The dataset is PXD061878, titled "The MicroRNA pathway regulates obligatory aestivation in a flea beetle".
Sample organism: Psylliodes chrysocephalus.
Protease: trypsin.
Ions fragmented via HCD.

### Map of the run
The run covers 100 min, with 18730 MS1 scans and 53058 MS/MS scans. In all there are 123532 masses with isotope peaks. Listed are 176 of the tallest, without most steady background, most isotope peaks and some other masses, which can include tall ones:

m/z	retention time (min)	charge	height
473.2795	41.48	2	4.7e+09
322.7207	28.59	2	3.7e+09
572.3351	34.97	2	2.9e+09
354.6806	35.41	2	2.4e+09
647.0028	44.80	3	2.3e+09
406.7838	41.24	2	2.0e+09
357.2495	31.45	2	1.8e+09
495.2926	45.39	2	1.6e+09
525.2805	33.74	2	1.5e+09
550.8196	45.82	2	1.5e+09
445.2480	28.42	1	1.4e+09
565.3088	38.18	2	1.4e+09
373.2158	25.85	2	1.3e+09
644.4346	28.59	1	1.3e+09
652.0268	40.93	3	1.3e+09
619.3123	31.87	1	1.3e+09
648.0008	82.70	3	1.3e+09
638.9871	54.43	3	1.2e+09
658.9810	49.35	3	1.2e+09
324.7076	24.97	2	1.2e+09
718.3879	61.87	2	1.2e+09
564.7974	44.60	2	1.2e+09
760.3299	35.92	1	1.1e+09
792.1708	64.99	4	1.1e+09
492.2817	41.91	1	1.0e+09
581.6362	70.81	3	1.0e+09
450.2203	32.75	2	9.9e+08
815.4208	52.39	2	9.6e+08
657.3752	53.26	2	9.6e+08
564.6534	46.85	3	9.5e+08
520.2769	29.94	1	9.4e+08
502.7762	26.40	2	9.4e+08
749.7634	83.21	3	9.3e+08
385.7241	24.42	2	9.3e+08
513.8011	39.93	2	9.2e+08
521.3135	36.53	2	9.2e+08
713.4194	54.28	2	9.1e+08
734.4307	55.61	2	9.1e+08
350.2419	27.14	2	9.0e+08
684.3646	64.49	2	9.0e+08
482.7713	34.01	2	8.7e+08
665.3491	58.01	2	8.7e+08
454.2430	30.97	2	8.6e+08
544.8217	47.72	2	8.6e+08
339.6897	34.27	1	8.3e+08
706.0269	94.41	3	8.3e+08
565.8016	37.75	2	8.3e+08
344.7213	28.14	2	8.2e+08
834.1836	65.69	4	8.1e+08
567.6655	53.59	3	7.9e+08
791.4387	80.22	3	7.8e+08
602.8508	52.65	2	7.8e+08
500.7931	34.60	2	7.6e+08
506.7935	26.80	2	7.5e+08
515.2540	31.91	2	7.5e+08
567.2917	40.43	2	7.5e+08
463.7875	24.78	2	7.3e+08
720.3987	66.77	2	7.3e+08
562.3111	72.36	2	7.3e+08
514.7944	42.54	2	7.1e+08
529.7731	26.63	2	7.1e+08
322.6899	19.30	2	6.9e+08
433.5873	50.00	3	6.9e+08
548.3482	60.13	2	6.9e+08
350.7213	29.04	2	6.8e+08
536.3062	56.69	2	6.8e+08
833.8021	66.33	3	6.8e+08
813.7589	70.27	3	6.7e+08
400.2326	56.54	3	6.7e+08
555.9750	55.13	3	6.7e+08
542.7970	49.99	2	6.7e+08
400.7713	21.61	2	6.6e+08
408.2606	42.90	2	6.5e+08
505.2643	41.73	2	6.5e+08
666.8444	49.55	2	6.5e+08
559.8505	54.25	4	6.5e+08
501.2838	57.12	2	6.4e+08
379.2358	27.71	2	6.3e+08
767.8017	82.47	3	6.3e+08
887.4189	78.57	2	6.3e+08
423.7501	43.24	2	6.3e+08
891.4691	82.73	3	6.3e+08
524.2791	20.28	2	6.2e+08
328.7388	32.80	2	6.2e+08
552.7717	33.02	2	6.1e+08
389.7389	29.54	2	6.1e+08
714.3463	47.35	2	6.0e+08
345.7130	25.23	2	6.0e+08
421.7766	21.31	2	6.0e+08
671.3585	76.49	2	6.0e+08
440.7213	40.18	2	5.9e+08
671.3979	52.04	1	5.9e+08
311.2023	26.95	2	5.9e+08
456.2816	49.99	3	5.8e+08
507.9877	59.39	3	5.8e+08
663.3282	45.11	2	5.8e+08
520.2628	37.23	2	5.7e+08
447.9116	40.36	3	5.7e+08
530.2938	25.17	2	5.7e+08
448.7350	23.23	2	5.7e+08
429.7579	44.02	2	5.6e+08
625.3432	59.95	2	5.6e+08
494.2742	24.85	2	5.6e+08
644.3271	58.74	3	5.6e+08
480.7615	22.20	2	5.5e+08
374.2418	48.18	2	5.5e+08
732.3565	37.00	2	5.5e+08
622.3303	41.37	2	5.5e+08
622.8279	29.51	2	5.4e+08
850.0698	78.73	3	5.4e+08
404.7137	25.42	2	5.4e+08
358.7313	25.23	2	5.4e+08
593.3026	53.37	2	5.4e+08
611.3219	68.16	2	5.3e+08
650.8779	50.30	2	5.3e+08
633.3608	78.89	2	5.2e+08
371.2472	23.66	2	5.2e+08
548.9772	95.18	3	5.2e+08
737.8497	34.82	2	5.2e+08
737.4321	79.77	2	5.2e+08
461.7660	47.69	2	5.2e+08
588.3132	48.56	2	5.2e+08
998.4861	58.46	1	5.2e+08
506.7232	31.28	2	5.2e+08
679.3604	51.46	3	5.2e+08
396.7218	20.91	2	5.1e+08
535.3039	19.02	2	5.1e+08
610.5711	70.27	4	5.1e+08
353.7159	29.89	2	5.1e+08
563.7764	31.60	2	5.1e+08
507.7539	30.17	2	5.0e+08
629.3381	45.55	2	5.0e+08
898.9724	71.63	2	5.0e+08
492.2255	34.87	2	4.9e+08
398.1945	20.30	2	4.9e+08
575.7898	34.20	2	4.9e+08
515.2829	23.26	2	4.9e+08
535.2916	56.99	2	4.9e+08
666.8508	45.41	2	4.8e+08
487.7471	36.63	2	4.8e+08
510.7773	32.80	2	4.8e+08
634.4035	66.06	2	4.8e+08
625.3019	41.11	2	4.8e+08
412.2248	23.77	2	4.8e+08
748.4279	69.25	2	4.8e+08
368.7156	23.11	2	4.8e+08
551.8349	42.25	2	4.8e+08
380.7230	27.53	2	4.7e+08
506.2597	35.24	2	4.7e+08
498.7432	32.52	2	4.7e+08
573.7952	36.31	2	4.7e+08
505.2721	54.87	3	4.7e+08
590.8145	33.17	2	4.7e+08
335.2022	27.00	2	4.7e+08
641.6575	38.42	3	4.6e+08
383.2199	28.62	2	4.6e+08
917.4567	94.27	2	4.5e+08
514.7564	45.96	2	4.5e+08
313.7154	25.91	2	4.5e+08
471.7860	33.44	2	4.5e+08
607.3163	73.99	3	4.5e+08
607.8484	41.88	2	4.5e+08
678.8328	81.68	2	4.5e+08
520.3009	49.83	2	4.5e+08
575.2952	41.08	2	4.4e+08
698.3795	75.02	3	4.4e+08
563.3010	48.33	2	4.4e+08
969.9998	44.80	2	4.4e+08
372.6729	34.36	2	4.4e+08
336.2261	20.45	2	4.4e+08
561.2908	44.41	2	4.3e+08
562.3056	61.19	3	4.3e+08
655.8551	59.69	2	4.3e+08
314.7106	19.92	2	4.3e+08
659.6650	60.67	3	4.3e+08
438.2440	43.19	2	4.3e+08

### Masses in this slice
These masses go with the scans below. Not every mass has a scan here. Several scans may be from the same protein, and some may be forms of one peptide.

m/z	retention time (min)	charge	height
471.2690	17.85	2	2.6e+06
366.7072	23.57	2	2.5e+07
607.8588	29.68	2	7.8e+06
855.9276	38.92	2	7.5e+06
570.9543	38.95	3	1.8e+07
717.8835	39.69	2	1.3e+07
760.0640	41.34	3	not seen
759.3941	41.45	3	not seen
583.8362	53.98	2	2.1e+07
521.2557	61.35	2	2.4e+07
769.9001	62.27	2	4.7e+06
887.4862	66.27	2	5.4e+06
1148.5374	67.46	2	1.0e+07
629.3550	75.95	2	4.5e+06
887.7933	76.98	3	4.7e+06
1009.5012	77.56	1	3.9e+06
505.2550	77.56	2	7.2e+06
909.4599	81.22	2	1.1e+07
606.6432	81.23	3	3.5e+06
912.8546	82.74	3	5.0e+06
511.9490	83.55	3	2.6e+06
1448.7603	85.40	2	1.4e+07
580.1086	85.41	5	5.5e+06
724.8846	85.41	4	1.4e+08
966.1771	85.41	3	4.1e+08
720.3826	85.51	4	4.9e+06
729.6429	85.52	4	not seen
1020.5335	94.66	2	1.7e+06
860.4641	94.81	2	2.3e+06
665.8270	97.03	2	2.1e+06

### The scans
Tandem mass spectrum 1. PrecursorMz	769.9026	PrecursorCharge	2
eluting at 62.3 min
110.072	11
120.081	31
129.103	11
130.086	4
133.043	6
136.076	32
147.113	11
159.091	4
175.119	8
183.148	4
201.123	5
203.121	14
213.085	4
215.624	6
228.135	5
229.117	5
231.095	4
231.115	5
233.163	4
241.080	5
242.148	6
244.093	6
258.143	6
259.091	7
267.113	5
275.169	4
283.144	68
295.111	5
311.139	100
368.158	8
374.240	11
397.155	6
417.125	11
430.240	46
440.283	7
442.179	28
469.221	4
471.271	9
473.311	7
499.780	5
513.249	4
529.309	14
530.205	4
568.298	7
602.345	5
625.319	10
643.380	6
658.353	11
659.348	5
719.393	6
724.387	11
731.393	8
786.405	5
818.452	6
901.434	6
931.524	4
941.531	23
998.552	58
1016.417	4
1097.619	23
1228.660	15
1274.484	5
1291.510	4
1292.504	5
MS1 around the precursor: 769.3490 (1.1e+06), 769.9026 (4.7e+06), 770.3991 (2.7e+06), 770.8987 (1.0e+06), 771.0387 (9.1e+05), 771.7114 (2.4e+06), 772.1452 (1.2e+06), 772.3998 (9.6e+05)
Call: FYMVGPIEEVVQK (0.99)
Marked peaks:
  120.081 imm. F
  129.103 y1-18
  130.086 y1-17
  136.076 imm. Y
  147.113 y1
  201.123 internal-EV-28
  203.121 internal-MV-28
  228.135 internal-VQ
  229.117 internal-EV
  231.095 internal-EE-28
  231.115 internal-MV
  241.080 internal-EE-18
  258.143 y2-17
  259.091 internal-EE
  275.169 y2
  283.144 a2
  295.111 internal-YM
  311.139 b2
  374.240 y3
  442.179 b3
  471.271 y8^2
  473.311 y4
  499.780 y9^2
  568.298 internal-PIEEV
  602.345 y5
  731.393 y6
  941.531 y8
  998.552 y9
  1097.619 y10
  1228.660 y11

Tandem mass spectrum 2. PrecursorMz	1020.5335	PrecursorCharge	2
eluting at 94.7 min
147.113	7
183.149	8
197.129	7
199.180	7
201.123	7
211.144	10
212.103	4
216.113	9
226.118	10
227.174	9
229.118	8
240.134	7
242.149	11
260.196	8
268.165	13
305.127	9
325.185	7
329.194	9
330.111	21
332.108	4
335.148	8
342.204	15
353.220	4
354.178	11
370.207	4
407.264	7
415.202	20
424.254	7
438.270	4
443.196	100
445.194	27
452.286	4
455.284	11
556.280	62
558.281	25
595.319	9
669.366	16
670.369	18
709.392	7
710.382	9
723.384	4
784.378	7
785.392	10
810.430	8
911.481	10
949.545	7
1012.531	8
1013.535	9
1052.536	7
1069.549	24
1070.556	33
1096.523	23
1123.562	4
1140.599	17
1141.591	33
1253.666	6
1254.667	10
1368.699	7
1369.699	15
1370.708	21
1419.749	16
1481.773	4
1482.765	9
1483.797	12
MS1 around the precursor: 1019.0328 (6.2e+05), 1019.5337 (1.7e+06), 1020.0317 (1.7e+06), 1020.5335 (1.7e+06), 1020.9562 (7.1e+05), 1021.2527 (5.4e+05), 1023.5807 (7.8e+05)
Call: no confident match

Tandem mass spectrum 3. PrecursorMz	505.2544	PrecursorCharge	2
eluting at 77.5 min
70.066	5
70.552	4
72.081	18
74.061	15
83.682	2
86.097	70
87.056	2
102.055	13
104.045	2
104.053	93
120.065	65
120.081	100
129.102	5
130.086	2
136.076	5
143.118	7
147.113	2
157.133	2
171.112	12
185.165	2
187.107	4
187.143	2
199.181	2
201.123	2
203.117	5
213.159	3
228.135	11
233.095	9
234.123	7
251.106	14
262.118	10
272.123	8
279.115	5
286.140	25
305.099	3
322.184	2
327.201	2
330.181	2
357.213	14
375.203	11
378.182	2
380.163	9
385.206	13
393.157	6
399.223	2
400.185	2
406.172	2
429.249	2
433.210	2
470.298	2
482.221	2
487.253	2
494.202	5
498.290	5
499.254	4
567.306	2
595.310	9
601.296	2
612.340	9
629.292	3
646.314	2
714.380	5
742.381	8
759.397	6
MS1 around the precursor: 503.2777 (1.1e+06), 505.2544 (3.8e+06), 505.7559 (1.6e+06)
Call: LGDVLNFMT (0.99)
Marked peaks:
  72.081 imm. V
  74.061 imm. T
  86.097 imm. L/I
  87.056 imm. N
  102.055 y1-18
  104.053 imm. M
  120.065 y1
  120.081 imm. F
  143.118 a2
  171.112 b2
  185.165 internal-VL-28
  213.159 internal-VL
  228.135 internal-LN
  233.095 y2-18
  234.123 internal-NF-28
  251.106 y2
  262.118 internal-NF
  272.123 internal-GDV
  279.115 internal-FM
  286.140 b3
  327.201 internal-VLN
  357.213 a4
  375.203 internal-LNF
  380.163 y3-18
  385.206 b4
  393.157 internal-NFM
  470.298 a5
  494.202 y4-18
  498.290 b5
  595.310 b6-17
  612.340 b6
  742.381 b7-17
  759.397 b7

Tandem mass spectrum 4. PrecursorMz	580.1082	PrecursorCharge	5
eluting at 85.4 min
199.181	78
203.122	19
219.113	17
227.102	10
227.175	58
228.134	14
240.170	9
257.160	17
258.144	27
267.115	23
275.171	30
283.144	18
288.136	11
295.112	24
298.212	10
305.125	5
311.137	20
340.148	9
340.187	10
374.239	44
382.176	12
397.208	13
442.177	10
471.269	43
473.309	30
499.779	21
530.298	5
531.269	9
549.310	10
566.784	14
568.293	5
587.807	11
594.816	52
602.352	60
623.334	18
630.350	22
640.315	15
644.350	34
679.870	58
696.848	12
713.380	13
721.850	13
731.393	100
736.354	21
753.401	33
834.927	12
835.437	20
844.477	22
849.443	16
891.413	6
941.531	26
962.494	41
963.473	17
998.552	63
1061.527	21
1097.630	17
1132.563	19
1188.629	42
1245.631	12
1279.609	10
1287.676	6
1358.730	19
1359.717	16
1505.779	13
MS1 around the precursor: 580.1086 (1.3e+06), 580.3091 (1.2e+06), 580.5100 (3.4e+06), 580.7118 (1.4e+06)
Relative to scan 1, the neutral mass is about 1357.71 Da heavier. The peaks in common include that scan's y4, y5, y6, y8, y8^2, y9, y9^2 and y10.
Call: ILAGELDHLPEVAFYMVGPIEEVVQK (0.99)
Marked peaks:
  199.181 a2
  219.113 internal-AF
  227.102 internal-PE
  227.175 b2
  228.134 internal-VQ
  257.160 y2-18
  258.144 y2-17
  267.115 internal-YM-28
  275.171 y2
  283.144 internal-FY-28
  288.136 internal-MVG
  295.112 internal-YM
  298.212 b3
  311.137 internal-FY
  340.187 internal-LPE
  374.239 y3
  382.176 internal-AFY
  397.208 internal-PEVA
  442.177 internal-FYM
  471.269 y8^2
  473.309 y4
  499.779 y9^2
  530.298 b10^2
  549.310 y10^2
  594.816 b11^2
  602.352 y5
  644.350 b12^2
  679.870 b13^2
  713.380 y6-18
  731.393 y6
  753.401 b14^2
  834.927 b15^2
  844.477 y7
  849.443 b8
  941.531 y8
  998.552 y9
  1097.630 y10
  1188.629 b11
  1358.730 b13

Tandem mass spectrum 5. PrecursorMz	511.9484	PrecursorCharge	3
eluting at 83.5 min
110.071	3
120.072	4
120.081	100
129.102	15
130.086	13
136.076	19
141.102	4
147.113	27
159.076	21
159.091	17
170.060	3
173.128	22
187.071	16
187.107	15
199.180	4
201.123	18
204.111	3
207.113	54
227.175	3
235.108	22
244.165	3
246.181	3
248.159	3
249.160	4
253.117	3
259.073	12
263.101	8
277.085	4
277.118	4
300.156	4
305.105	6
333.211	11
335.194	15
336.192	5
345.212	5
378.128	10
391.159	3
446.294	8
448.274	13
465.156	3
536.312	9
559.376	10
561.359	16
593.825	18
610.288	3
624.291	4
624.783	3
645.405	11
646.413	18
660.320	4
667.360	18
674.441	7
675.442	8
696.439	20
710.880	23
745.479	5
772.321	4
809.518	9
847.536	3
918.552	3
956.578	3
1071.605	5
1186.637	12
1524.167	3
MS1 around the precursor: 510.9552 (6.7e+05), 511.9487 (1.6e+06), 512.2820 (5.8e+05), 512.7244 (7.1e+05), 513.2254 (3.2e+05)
Call: none found

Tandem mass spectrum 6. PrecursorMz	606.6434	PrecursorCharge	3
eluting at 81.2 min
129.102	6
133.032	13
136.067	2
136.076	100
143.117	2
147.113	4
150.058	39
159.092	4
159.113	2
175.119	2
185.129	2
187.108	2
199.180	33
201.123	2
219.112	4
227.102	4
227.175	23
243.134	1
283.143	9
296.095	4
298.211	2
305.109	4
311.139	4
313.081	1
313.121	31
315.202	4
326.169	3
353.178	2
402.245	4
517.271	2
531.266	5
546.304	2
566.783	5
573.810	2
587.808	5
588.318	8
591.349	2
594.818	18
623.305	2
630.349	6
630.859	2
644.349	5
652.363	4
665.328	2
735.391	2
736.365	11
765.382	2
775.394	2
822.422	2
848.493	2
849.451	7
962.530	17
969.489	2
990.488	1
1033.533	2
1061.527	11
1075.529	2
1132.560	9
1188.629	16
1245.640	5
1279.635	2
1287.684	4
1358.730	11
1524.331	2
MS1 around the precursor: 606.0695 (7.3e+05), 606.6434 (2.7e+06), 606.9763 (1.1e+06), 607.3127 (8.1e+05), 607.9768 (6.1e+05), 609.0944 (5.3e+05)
Against scan 4, the neutral mass is about 1078.60 Da lighter. Recurring here: that scan's b2, b3, b8, b11, b11^2, b12^2 and b13.
Call: ILAGELDHLPEVAFYM (0.99)
Marked peaks:
  136.076 imm. Y
  150.058 y1
  185.129 internal-LA
  199.180 a2
  219.112 internal-AF
  227.102 internal-PE
  227.175 b2
  243.134 internal-EL
  283.143 internal-FY-28
  298.211 b3
  311.139 internal-FY
  313.121 y2
  326.169 internal-PEV
  594.818 b11^2
  644.349 b12^2
  849.451 b8
  962.530 b9
  969.489 y8
  1188.629 b11
  1287.684 b12
  1358.730 b13

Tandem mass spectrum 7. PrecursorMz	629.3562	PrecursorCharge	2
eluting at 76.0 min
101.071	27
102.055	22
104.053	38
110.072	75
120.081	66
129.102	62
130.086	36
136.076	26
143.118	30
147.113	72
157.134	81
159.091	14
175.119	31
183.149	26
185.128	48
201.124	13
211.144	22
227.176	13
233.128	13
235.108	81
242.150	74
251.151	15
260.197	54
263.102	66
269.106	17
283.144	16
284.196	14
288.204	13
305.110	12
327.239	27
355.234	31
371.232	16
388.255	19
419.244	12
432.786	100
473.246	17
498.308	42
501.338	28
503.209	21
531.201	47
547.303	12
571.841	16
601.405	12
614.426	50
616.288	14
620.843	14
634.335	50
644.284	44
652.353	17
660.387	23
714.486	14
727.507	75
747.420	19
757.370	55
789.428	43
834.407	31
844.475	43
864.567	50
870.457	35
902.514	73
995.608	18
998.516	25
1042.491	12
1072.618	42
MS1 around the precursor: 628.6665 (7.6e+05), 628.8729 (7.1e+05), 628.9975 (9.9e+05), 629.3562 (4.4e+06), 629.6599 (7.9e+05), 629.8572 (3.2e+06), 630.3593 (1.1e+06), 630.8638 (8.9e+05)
Call: DFMHLLLQLK (0.60); DFMHLLIQLK (0.30); DFMHLLIQIK (0.10)
Marked peaks under the best match:
  101.071 imm. Q
  104.053 imm. M
  110.072 imm. H
  120.081 imm. F
  129.102 y1-18
  130.086 y1-17
  147.113 y1
  227.176 internal-LL
  235.108 a2
  242.150 internal-LQ
  251.151 internal-HL
  260.197 y2
  263.102 b2
  269.106 internal-MH
  355.234 internal-LLQ
  371.232 y3-17
  388.255 y3
  432.786 y7^2
  498.308 y8^2
  501.338 y4
  503.209 a4
  531.201 b4
  571.841 y9^2
  614.426 y5
  616.288 a5
  620.843 parent-17^2
  644.284 b5
  727.507 y6
  757.370 b6
  864.567 y7
  870.457 b7
  995.608 y8
  998.516 b8

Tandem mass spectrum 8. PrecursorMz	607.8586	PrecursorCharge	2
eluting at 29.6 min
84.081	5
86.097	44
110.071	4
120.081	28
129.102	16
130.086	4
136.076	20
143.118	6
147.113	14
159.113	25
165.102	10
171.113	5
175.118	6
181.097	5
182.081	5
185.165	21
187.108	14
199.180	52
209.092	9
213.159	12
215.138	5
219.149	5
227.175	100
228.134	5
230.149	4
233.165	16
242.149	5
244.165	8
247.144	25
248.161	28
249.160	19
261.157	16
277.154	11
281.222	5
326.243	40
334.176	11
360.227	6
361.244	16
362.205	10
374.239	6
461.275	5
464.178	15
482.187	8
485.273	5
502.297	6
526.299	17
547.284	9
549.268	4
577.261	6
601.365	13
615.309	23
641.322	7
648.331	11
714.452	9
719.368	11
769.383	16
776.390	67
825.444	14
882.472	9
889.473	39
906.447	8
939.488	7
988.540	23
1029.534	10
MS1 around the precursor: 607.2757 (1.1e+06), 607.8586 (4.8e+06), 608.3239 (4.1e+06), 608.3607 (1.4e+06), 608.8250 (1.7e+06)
Call: ILVIGATGQAGSK (0.99)
Marked peaks:
  84.081 imm. K-17
  86.097 imm. L/I
  129.102 y1-18
  130.086 y1-17
  143.118 internal-IG-28
  147.113 y1
  171.113 internal-IG
  185.165 internal-LV-28
  199.180 a2
  213.159 internal-LV
  227.175 b2
  242.149 internal-IGA
  326.243 b3
  362.205 y4
  547.284 y6
  648.331 y7
  719.368 y8
  776.390 y9
  889.473 y10
  988.540 y11

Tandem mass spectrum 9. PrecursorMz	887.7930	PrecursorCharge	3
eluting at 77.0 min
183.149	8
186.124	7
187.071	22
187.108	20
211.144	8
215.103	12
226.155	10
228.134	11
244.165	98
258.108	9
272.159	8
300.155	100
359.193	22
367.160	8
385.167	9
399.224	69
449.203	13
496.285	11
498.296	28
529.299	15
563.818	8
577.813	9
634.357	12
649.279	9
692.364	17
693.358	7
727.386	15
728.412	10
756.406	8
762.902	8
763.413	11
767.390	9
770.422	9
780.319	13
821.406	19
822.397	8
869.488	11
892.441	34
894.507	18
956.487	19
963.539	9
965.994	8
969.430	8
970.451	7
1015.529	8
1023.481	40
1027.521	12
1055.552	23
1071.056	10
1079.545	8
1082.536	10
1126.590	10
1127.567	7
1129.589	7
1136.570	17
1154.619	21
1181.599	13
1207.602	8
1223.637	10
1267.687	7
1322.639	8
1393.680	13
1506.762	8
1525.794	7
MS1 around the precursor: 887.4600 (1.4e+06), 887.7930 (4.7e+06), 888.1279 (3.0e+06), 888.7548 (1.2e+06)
Call: DALVVGKPNPYIADAIMAEYGIDPK selected as M+1 (0.99)
Marked peaks:
  186.124 internal-GK
  187.071 b2
  226.155 y2-18
  244.165 y2
  258.108 internal-ADA
  272.159 a3
  300.155 b3
  359.193 y3
  399.224 b4
  449.203 internal-YGID
  496.285 b10^2
  498.296 b5
  529.299 y5
  577.813 b11^2
  634.357 b12^2
  692.364 y6
  727.386 b14^2
  762.902 b15^2
  821.406 y7
  892.441 y8
  894.507 b9
  1023.481 y9
  1136.570 y10
  1154.619 b11
  1207.602 y11
  1322.639 y12
  1393.680 y13
  1506.762 y14

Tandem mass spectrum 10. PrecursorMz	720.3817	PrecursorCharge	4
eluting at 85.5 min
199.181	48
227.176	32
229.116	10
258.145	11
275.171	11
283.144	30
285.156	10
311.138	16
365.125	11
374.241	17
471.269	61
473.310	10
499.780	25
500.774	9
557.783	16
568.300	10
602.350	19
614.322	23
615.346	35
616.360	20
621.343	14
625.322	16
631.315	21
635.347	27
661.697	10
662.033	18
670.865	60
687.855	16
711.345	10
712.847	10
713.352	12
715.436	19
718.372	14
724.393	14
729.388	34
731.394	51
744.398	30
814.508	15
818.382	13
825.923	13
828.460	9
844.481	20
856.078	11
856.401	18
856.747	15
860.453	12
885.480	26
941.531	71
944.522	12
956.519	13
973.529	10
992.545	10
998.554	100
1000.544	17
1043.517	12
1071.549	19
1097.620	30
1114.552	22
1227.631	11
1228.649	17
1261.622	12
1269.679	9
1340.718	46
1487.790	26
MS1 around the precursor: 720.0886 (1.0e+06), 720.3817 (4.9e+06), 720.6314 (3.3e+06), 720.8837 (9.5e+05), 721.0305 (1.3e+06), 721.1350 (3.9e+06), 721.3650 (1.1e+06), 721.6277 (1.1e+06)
Relative to scan 4, this peptide measures about 18.01 Da lighter. Shared peaks include that scan's y5, y6, y7, y8, y8^2, y9, y9^2 and y10. Shifted by that mass, divided by the ion's charge: that scan's b12^2 to 635.347, b13 to 1340.718, b13^2 to 670.865, b14^2 to 744.398, b15^2 to 825.923.
Call: ILAGELD(-h2o)HLPEVAFYMVGPIEEVVQK (0.70); ILAGE(-h2o)LDHLPEVAFYMVGPIEEVVQK (0.15)
Marked peaks under the best match:
  199.181 a2
  227.176 b2
  229.116 internal-EV
  258.145 y2-17
  275.171 y2
  283.144 internal-FY-28
  311.138 internal-FY
  374.241 y3
  471.269 y8^2
  473.310 y4
  499.780 y9^2
  568.300 internal-PIEEV
  602.350 y5
  635.347 b12^2
  670.865 b13^2
  687.855 y12-17^2
  731.394 y6
  744.398 b14^2
  825.923 b15^2
  844.481 y7
  941.531 y8
  944.522 b9
  998.554 y9
  1097.620 y10
  1269.679 b12
  1340.718 b13
  1487.790 b14

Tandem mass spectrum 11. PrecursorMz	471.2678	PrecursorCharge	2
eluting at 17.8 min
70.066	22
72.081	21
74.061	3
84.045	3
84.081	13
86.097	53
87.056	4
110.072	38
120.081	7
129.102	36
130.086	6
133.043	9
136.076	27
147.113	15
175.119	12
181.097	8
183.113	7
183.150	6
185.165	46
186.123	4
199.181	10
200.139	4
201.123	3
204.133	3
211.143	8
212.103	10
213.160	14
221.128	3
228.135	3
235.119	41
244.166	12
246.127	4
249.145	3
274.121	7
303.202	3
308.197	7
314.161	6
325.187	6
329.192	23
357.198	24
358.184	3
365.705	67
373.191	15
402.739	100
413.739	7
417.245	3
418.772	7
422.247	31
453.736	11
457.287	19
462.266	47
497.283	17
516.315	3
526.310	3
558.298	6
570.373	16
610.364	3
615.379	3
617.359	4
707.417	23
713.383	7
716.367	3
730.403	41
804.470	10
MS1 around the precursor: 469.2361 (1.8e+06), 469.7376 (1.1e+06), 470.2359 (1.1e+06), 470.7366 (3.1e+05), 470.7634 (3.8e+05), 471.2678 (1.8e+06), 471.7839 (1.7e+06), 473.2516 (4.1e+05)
Call: HPPIPGAPR (0.55)
Marked peaks:
  70.066 imm. P
  86.097 imm. L/I
  110.072 imm. H
  175.119 y1
  235.119 b2
  249.145 y5^2
  308.197 internal-PPI
  314.161 b3-18
  402.739 y8^2
  462.266 parent-18^2
  497.283 y5
  610.364 y6
  707.417 y7
  804.470 y8

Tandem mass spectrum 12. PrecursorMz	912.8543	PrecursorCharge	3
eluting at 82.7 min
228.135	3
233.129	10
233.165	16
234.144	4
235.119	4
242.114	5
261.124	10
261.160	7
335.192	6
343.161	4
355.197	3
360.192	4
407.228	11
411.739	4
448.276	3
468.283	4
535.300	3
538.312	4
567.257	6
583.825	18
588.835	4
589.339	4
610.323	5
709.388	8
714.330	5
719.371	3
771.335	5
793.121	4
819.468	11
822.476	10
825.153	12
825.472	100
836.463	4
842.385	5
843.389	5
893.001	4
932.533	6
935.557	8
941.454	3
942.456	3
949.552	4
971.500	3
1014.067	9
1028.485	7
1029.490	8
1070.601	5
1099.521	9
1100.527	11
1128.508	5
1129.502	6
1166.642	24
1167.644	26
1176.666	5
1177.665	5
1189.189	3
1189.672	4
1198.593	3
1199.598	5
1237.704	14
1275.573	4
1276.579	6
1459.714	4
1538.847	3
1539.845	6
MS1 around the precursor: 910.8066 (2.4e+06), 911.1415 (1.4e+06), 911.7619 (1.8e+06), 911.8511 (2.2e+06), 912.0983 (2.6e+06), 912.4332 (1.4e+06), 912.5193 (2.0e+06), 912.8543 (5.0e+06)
Call: FLPPSTQVVLISATLPHEILEITSK selected as M+3 (0.80); FLPPSTQ(deam)VVLISATLPHEILEITSK selected as M+2 (0.10)
Marked peaks under the best match:
  233.165 a2
  234.144 y2
  261.160 b2
  335.192 y3
  448.276 y4
  535.300 y9^2
  583.825 y10^2
  610.323 internal-PPSTQV
  719.371 internal-PHEILE
  893.001 b17-17^2
  932.533 y8
  1014.067 b19-17^2
  1070.601 b20-17^2
  1166.642 y10
  1167.644 y10 13C
  1538.847 y14
  1539.845 y14 13C

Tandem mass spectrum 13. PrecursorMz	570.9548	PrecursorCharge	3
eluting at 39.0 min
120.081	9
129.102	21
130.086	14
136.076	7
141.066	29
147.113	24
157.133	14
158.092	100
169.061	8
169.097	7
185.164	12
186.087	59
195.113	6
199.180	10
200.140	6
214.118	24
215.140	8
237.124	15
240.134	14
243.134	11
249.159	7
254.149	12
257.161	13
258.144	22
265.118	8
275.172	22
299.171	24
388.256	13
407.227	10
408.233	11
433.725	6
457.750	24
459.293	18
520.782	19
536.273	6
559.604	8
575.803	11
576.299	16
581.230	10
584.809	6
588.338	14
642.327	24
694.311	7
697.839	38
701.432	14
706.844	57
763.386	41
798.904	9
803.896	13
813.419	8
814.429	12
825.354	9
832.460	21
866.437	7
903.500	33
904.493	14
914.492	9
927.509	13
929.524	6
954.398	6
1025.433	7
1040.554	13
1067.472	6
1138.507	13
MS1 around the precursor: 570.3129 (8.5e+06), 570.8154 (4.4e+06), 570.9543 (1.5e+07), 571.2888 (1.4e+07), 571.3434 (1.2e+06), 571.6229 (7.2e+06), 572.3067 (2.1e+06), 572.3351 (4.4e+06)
Call: NAIEDQHAMLEALQK (0.99)
Marked peaks:
  129.102 y1-18
  130.086 y1-17
  147.113 y1
  158.092 a2
  169.061 b2-17
  186.087 b2
  215.140 internal-IE-28
  243.134 internal-IE
  257.161 y2-18
  258.144 y2-17
  275.172 y2
  299.171 b3
  388.256 y3
  459.293 y4
  520.782 y9^2
  575.803 y10-18^2
  576.299 y10-17^2
  584.809 y10^2
  588.338 y5
  642.327 y11^2
  697.839 y12-18^2
  706.844 y12^2
  763.386 y13^2
  798.904 y14^2
  832.460 y7
  903.500 y8
  1040.554 y9

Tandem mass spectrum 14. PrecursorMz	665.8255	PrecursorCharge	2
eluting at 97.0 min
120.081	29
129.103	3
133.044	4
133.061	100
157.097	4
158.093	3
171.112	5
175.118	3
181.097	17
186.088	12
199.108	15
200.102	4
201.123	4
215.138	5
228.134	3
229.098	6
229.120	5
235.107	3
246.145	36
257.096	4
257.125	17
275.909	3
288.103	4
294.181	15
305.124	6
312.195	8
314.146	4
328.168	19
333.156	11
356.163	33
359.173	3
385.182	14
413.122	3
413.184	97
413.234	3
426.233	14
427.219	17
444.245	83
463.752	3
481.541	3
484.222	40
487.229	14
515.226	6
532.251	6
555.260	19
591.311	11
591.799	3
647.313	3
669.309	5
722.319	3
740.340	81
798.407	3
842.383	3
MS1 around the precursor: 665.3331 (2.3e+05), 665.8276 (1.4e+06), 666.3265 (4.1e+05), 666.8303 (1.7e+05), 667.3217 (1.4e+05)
Call: unassigned

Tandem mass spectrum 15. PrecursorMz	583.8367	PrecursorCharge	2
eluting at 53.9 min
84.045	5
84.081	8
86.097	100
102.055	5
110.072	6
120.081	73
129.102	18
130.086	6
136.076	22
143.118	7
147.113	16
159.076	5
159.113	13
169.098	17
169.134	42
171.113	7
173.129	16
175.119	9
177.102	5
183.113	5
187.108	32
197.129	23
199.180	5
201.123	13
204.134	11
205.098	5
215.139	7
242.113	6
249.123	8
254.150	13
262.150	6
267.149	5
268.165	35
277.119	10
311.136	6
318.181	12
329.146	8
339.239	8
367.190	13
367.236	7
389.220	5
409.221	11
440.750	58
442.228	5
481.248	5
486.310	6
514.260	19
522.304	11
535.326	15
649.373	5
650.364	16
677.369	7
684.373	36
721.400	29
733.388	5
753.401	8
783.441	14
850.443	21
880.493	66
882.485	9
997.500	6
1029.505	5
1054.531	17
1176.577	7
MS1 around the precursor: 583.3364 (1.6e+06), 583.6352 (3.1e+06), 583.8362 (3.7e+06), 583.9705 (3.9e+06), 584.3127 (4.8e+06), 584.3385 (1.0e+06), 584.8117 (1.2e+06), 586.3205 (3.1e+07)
Call: not identified

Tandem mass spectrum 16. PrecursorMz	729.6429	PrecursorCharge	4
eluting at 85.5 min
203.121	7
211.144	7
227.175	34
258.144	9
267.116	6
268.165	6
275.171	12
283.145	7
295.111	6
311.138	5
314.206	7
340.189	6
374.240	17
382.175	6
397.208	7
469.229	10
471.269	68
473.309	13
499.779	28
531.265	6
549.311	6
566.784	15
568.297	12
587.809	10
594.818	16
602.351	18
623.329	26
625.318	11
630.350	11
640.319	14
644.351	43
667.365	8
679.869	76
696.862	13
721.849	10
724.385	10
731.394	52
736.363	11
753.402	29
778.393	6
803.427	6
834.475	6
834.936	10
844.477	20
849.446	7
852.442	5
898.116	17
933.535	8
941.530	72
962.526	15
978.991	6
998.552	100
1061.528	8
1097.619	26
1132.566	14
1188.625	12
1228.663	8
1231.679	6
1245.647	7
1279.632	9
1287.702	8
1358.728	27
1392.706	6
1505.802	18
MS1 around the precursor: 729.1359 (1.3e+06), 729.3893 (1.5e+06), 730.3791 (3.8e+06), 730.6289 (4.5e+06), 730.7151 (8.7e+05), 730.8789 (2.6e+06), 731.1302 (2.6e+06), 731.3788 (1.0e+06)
Call: ILAGELDHLPEVAFYM(ox)VGPIEEVVQK selected as M+3 (0.90)
Marked peaks:
  211.144 internal-LP
  227.175 b2
  258.144 y2-17
  268.165 internal-GPI
  275.171 y2
  283.145 internal-FY-28
  311.138 internal-FY
  340.189 internal-LPE
  374.240 y3
  382.175 internal-AFY
  397.208 internal-PEVA
  469.229 internal-PIEE
  471.269 y8^2
  473.309 y4
  499.779 y9^2
  549.311 y10^2
  568.297 internal-PIEEV
  594.818 b11^2
  602.351 y5
  644.351 b12^2
  667.365 internal-PIEEVV
  679.869 b13^2
  724.385 parent-18^4
  731.394 y6
  753.402 b14^2
  834.936 b15^2
  844.477 y7
  849.446 b8
  941.530 y8
  962.526 b9
  998.552 y9
  1097.619 y10
  1188.625 b11
  1287.702 b12
  1358.728 b13
  1505.802 b14

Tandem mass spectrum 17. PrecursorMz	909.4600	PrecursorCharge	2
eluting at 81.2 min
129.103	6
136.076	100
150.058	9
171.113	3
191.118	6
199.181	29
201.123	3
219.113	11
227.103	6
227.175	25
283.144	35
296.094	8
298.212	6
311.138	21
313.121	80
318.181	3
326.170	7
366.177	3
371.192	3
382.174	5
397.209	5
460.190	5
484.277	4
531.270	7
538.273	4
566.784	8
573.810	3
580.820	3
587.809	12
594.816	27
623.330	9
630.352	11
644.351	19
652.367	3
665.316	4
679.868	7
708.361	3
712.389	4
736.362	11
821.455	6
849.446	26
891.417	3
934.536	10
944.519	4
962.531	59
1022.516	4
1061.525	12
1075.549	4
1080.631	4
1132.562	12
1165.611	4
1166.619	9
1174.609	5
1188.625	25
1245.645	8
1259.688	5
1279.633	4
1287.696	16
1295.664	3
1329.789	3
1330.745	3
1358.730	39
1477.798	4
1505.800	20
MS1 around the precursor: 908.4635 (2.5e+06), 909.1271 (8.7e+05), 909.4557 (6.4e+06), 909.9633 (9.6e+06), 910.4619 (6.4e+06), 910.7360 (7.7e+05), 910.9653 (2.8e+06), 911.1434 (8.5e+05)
Same neutral mass as scan 6, in a different charge state and at about the same time. The peaks in common include that scan's b9, b11, b11^2, b12, b12^2, b13, y1 and y2.
Call: ILAGELDHLPEVAFYM (0.99)
Marked peaks:
  136.076 imm. Y
  150.058 y1
  171.113 internal-VA
  191.118 internal-AF-28
  199.181 a2
  219.113 internal-AF
  227.103 internal-PE
  227.175 b2
  283.144 internal-FY-28
  298.212 b3
  311.138 internal-FY
  313.121 y2
  318.181 internal-VAF
  326.170 internal-PEV
  366.177 internal-LDH
  371.192 internal-LAGE
  382.174 internal-AFY
  397.209 internal-PEVA
  460.190 y3
  484.277 b5
  594.816 b11^2
  644.351 b12^2
  679.868 b13^2
  712.389 b7
  821.455 a8
  849.446 b8
  934.536 a9
  944.519 b9-18
  962.531 b9
  1188.625 b11
  1287.696 b12
  1330.745 a13
  1358.730 b13
  1477.798 a14
  1505.800 b14

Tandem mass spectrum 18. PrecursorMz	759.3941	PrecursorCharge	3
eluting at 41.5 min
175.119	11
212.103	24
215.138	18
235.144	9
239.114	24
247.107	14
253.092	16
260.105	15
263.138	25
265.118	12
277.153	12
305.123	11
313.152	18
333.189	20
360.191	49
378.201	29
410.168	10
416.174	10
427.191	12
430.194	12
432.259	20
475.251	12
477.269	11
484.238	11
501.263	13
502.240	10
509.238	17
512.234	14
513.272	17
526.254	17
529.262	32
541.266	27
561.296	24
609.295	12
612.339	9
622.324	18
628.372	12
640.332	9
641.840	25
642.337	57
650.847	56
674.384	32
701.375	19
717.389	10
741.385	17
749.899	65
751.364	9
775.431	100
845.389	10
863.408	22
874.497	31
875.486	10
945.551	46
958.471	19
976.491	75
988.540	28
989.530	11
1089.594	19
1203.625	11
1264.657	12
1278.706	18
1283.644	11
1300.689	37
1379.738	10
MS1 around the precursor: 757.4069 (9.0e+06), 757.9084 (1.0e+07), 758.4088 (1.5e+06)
Call: VC(cam)NKPYTIPNTNVTLEVGTR (0.99)
Marked peaks:
  175.119 y1
  212.103 internal-PN
  215.138 internal-TI
  247.107 internal-YT-18
  260.105 b2
  265.118 internal-YT
  313.152 internal-PNT
  333.189 y3
  360.191 internal-YTI-18
  378.201 internal-YTI
  427.191 internal-PNTN
  432.259 y4
  475.251 internal-PYTI
  484.238 b4-18
  502.240 b4
  561.296 y5
  641.840 y12-18^2
  642.337 y12-17^2
  650.847 y12^2
  674.384 y6
  775.431 y7
  845.389 b7-18
  863.408 b7
  874.497 y8
  958.471 b8-18
  976.491 b8
  988.540 y9
  1089.594 y10
  1203.625 y11
  1283.644 y12-17
  1300.689 y12

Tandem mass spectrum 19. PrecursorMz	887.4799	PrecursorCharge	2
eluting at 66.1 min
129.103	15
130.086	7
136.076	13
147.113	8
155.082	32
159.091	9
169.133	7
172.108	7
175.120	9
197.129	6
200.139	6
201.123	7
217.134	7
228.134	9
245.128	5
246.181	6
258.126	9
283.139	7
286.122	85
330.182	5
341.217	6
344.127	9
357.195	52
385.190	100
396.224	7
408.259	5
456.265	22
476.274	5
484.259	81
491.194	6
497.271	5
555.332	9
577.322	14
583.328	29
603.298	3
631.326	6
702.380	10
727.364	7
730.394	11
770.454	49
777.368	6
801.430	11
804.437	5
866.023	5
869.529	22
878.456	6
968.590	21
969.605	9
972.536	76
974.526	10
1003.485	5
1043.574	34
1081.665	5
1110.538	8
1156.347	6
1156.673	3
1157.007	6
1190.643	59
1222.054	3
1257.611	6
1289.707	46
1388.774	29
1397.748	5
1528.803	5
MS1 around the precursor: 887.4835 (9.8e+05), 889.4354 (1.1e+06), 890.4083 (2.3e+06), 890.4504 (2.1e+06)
Call: PGMVVVFAPANITTEVK selected as M+1 (0.90)
Marked peaks:
  129.103 y1-18
  130.086 y1-17
  147.113 y1
  155.082 b2
  200.139 internal-NI-28
  228.134 internal-NI
  246.181 y2
  258.126 a3
  283.139 internal-PAN
  286.122 b3
  330.182 internal-MVV
  357.195 a4
  385.190 b4
  396.224 internal-PANI
  456.265 a5
  476.274 y4
  484.259 b5
  497.271 internal-PANIT
  555.332 a6
  577.322 y5
  583.328 b6
  730.394 b7
  801.430 b8
  972.536 y9
  1043.574 y10
  1190.643 y11
  1289.707 y12
  1388.774 y13

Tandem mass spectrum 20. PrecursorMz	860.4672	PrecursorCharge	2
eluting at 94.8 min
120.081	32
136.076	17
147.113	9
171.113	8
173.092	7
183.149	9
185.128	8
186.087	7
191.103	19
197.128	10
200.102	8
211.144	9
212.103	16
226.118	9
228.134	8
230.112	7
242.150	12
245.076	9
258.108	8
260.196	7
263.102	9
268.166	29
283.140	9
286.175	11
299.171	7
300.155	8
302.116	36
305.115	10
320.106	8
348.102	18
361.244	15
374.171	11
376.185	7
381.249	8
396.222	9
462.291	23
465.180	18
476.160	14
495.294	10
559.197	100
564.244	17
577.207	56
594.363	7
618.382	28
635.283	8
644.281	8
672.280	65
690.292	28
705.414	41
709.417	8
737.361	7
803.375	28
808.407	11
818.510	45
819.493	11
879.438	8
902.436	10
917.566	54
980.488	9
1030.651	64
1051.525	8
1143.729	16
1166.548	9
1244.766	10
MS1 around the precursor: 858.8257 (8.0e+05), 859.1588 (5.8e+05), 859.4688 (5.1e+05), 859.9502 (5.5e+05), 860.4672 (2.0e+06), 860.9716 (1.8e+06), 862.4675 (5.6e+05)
Call: C(pyrocam)GFQTLLVLSGVTTLK (0.70)
Marked peaks:
  120.081 imm. F
  147.113 y1
  212.103 internal-QT-18
  230.112 internal-QT
  260.196 y2
  320.106 a3
  348.102 b3
  361.244 y3
  462.291 y4
  476.160 b4
  559.197 b5-18
  577.207 b5
  618.382 y6
  672.280 b6-18
  690.292 b6
  705.414 y7
  803.375 b7
  902.436 b8
  917.566 y9
  1030.651 y10
  1143.729 y11

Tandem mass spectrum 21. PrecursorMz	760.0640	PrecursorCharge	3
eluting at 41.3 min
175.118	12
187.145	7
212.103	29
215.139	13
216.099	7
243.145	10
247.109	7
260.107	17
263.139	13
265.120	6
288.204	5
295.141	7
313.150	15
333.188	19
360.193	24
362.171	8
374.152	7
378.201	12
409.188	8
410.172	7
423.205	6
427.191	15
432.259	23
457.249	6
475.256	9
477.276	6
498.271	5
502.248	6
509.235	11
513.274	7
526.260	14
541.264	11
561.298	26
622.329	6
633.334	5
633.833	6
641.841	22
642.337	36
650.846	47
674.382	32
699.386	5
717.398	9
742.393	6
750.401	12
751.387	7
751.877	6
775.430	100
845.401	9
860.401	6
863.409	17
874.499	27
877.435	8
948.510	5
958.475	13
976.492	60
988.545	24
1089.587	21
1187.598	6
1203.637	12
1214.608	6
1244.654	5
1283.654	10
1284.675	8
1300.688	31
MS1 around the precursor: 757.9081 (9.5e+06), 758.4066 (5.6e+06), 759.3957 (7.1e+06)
Call: VC(cam)NKPYTIPNTNVTLEVGTR selected as M+2 (0.99)
Marked peaks:
  175.118 y1
  187.145 internal-TI-28
  212.103 internal-PN
  215.139 internal-TI
  216.099 internal-NT
  243.145 internal-NK
  247.109 internal-YT-18
  260.107 b2
  265.120 internal-YT
  295.141 internal-PNT-18
  313.150 internal-PNT
  333.188 y3
  360.193 internal-YTI-18
  362.171 internal-PYT
  374.152 b3
  378.201 internal-YTI
  423.205 b7-18^2
  427.191 internal-PNTN
  432.259 y4
  475.256 internal-PYTI
  502.248 b4
  526.260 internal-PNTNV
  561.298 y5
  641.841 y12-18^2
  642.337 y12-17^2
  650.846 y12^2
  674.382 y6
  751.387 b13^2
  775.430 y7
  845.401 b7-18
  863.409 b7
  874.499 y8
  958.475 b8-18
  976.492 b8
  988.545 y9
  1089.587 y10
  1187.598 b10
  1203.637 y11
  1283.654 y12-17
  1300.688 y12

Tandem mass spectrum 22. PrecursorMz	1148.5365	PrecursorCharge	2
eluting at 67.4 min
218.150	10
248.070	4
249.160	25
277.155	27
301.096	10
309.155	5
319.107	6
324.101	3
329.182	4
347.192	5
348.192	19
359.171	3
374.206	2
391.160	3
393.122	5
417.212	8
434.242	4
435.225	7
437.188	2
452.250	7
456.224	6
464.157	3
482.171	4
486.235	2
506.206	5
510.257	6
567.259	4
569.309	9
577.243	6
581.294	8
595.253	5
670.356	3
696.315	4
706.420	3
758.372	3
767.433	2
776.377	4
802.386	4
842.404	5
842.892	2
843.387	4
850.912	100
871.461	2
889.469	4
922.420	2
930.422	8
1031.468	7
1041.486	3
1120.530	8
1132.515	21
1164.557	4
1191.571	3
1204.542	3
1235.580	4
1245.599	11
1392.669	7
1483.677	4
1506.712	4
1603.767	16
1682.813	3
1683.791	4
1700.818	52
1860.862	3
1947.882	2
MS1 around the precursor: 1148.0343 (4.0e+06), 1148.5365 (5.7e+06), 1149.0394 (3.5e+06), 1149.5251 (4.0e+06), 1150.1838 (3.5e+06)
Call: YIASC(cam)PPNFITTSFDAYEAK selected as M+1 (0.99)
Marked peaks:
  218.150 y2
  248.070 internal-SC(cam)
  249.160 a2
  277.155 b2
  301.096 internal-ASC(cam)-18
  309.155 internal-PPN
  319.107 internal-ASC(cam)
  329.182 y3-18
  347.192 y3
  348.192 b3
  359.171 internal-PNF
  417.212 b4-18
  435.225 b4
  456.224 internal-PPNF
  510.257 y4
  567.259 a5
  569.309 internal-PPNFI
  577.243 b5-18
  581.294 y5
  595.253 b5
  670.356 internal-PPNFIT
  696.315 y6
  802.386 y14^2
  842.404 y15-17^2
  843.387 y7
  850.912 y15^2
  922.420 y16-17^2
  930.422 y8
  1031.468 y9
  1132.515 y10
  1245.599 y11
  1392.669 y12
  1506.712 y13
  1603.767 y14
  1682.813 y15-18
  1683.791 y15-17
  1700.818 y15
  1860.862 y16
  1947.882 y17

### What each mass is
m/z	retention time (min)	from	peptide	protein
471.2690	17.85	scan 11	HPPIPGAPR (uncertain)	Cytochrome P450 (A0A9P0CPW0), if the peptide is right
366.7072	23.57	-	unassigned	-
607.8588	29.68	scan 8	ILVIGATGQAGSK	a variant or close relative of NAD(P)-binding domain-containing protein (A0A9P0D575)
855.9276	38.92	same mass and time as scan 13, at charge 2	NAIEDQHAMLEALQK	NAD(P)-binding domain-containing protein (A0A9P0D575)
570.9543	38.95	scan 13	NAIEDQHAMLEALQK	NAD(P)-binding domain-containing protein (A0A9P0D575)
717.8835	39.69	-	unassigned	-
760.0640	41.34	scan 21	VC(cam)NKPYTIPNTNVTLEVGTR selected as M+2	Cytochrome P450 (A0A9P0CPW0)
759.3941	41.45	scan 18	VC(cam)NKPYTIPNTNVTLEVGTR	Cytochrome P450 (A0A9P0CPW0)
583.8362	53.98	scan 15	unassigned	-
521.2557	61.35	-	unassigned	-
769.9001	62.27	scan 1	FYMVGPIEEVVQK	ATP synthase subunit beta (A0A9P0GE64)
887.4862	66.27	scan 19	PGMVVVFAPANITTEVK selected as M+1	-
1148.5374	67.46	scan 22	YIASC(cam)PPNFITTSFDAYEAK selected as M+1	NAD(P)-binding domain-containing protein (A0A9P0D575)
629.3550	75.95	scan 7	DFMHLLLQLK (I or L uncertain)	Cytochrome P450 (A0A9P0CPW0)
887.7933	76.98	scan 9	DALVVGKPNPYIADAIMAEYGIDPK selected as M+1	Phosphoglycolate phosphatase (A0A9P0CR22)
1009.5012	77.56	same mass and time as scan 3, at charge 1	LGDVLNFMT	Phosphoglycolate phosphatase (A0A9P0CR22)
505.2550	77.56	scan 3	LGDVLNFMT	Phosphoglycolate phosphatase (A0A9P0CR22)
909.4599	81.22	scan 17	ILAGELDHLPEVAFYM	ATP synthase subunit beta (A0A9P0GE64)
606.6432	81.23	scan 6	ILAGELDHLPEVAFYM	ATP synthase subunit beta (A0A9P0GE64)
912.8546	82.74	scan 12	FLPPSTQVVLISATLPHEILEITSK selected as M+3 (uncertain)	RNA helicase (A0A9P0CWX1)
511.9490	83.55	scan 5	unassigned	-
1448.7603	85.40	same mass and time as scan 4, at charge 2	ILAGELDHLPEVAFYMVGPIEEVVQK	ATP synthase subunit beta (A0A9P0GE64)
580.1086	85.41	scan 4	ILAGELDHLPEVAFYMVGPIEEVVQK	ATP synthase subunit beta (A0A9P0GE64)
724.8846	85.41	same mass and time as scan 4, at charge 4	ILAGELDHLPEVAFYMVGPIEEVVQK	ATP synthase subunit beta (A0A9P0GE64)
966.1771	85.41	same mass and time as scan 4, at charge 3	ILAGELDHLPEVAFYMVGPIEEVVQK	ATP synthase subunit beta (A0A9P0GE64)
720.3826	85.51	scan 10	ILAGELD(-h2o)HLPEVAFYMVGPIEEVVQK (site uncertain)	ATP synthase subunit beta (A0A9P0GE64)
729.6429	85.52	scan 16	ILAGELDHLPEVAFYM(ox)VGPIEEVVQK selected as M+3	ATP synthase subunit beta (A0A9P0GE64)
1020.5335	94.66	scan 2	unassigned	-
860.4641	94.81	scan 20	C(pyrocam)GFQTLLVLSGVTTLK (uncertain)	Phosphoglycolate phosphatase (A0A9P0CR22), if the peptide is right
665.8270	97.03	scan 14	unassigned	-

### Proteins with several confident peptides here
- Scans 1, 4, 6, 10, 16 and 17: 3 peptides of ATP synthase subunit beta (PSYICH_LOCUS10510, A0A9P0GE64). These scans cover residues 484-509 of its 517 residues.
- Scans 3 and 9: 2 peptides of Phosphoglycolate phosphatase (PSYICH_LOCUS6666, A0A9P0CR22). These scans cover residues 228-252 and 311-319 of its 319 residues. Scan 20 may belong here too.
- Scans 7, 18 and 21: 2 peptides of Cytochrome P450 (PSYICH_LOCUS5035, A0A9P0CPW0). These scans cover residues 267-276 and 387-406 of its 511 residues. Scan 11 may belong here too.
- Scans 8, 13 and 22: 3 peptides of NAD(P)-binding domain-containing protein (PSYICH_LOCUS11810, A0A9P0D575) or of its close relatives.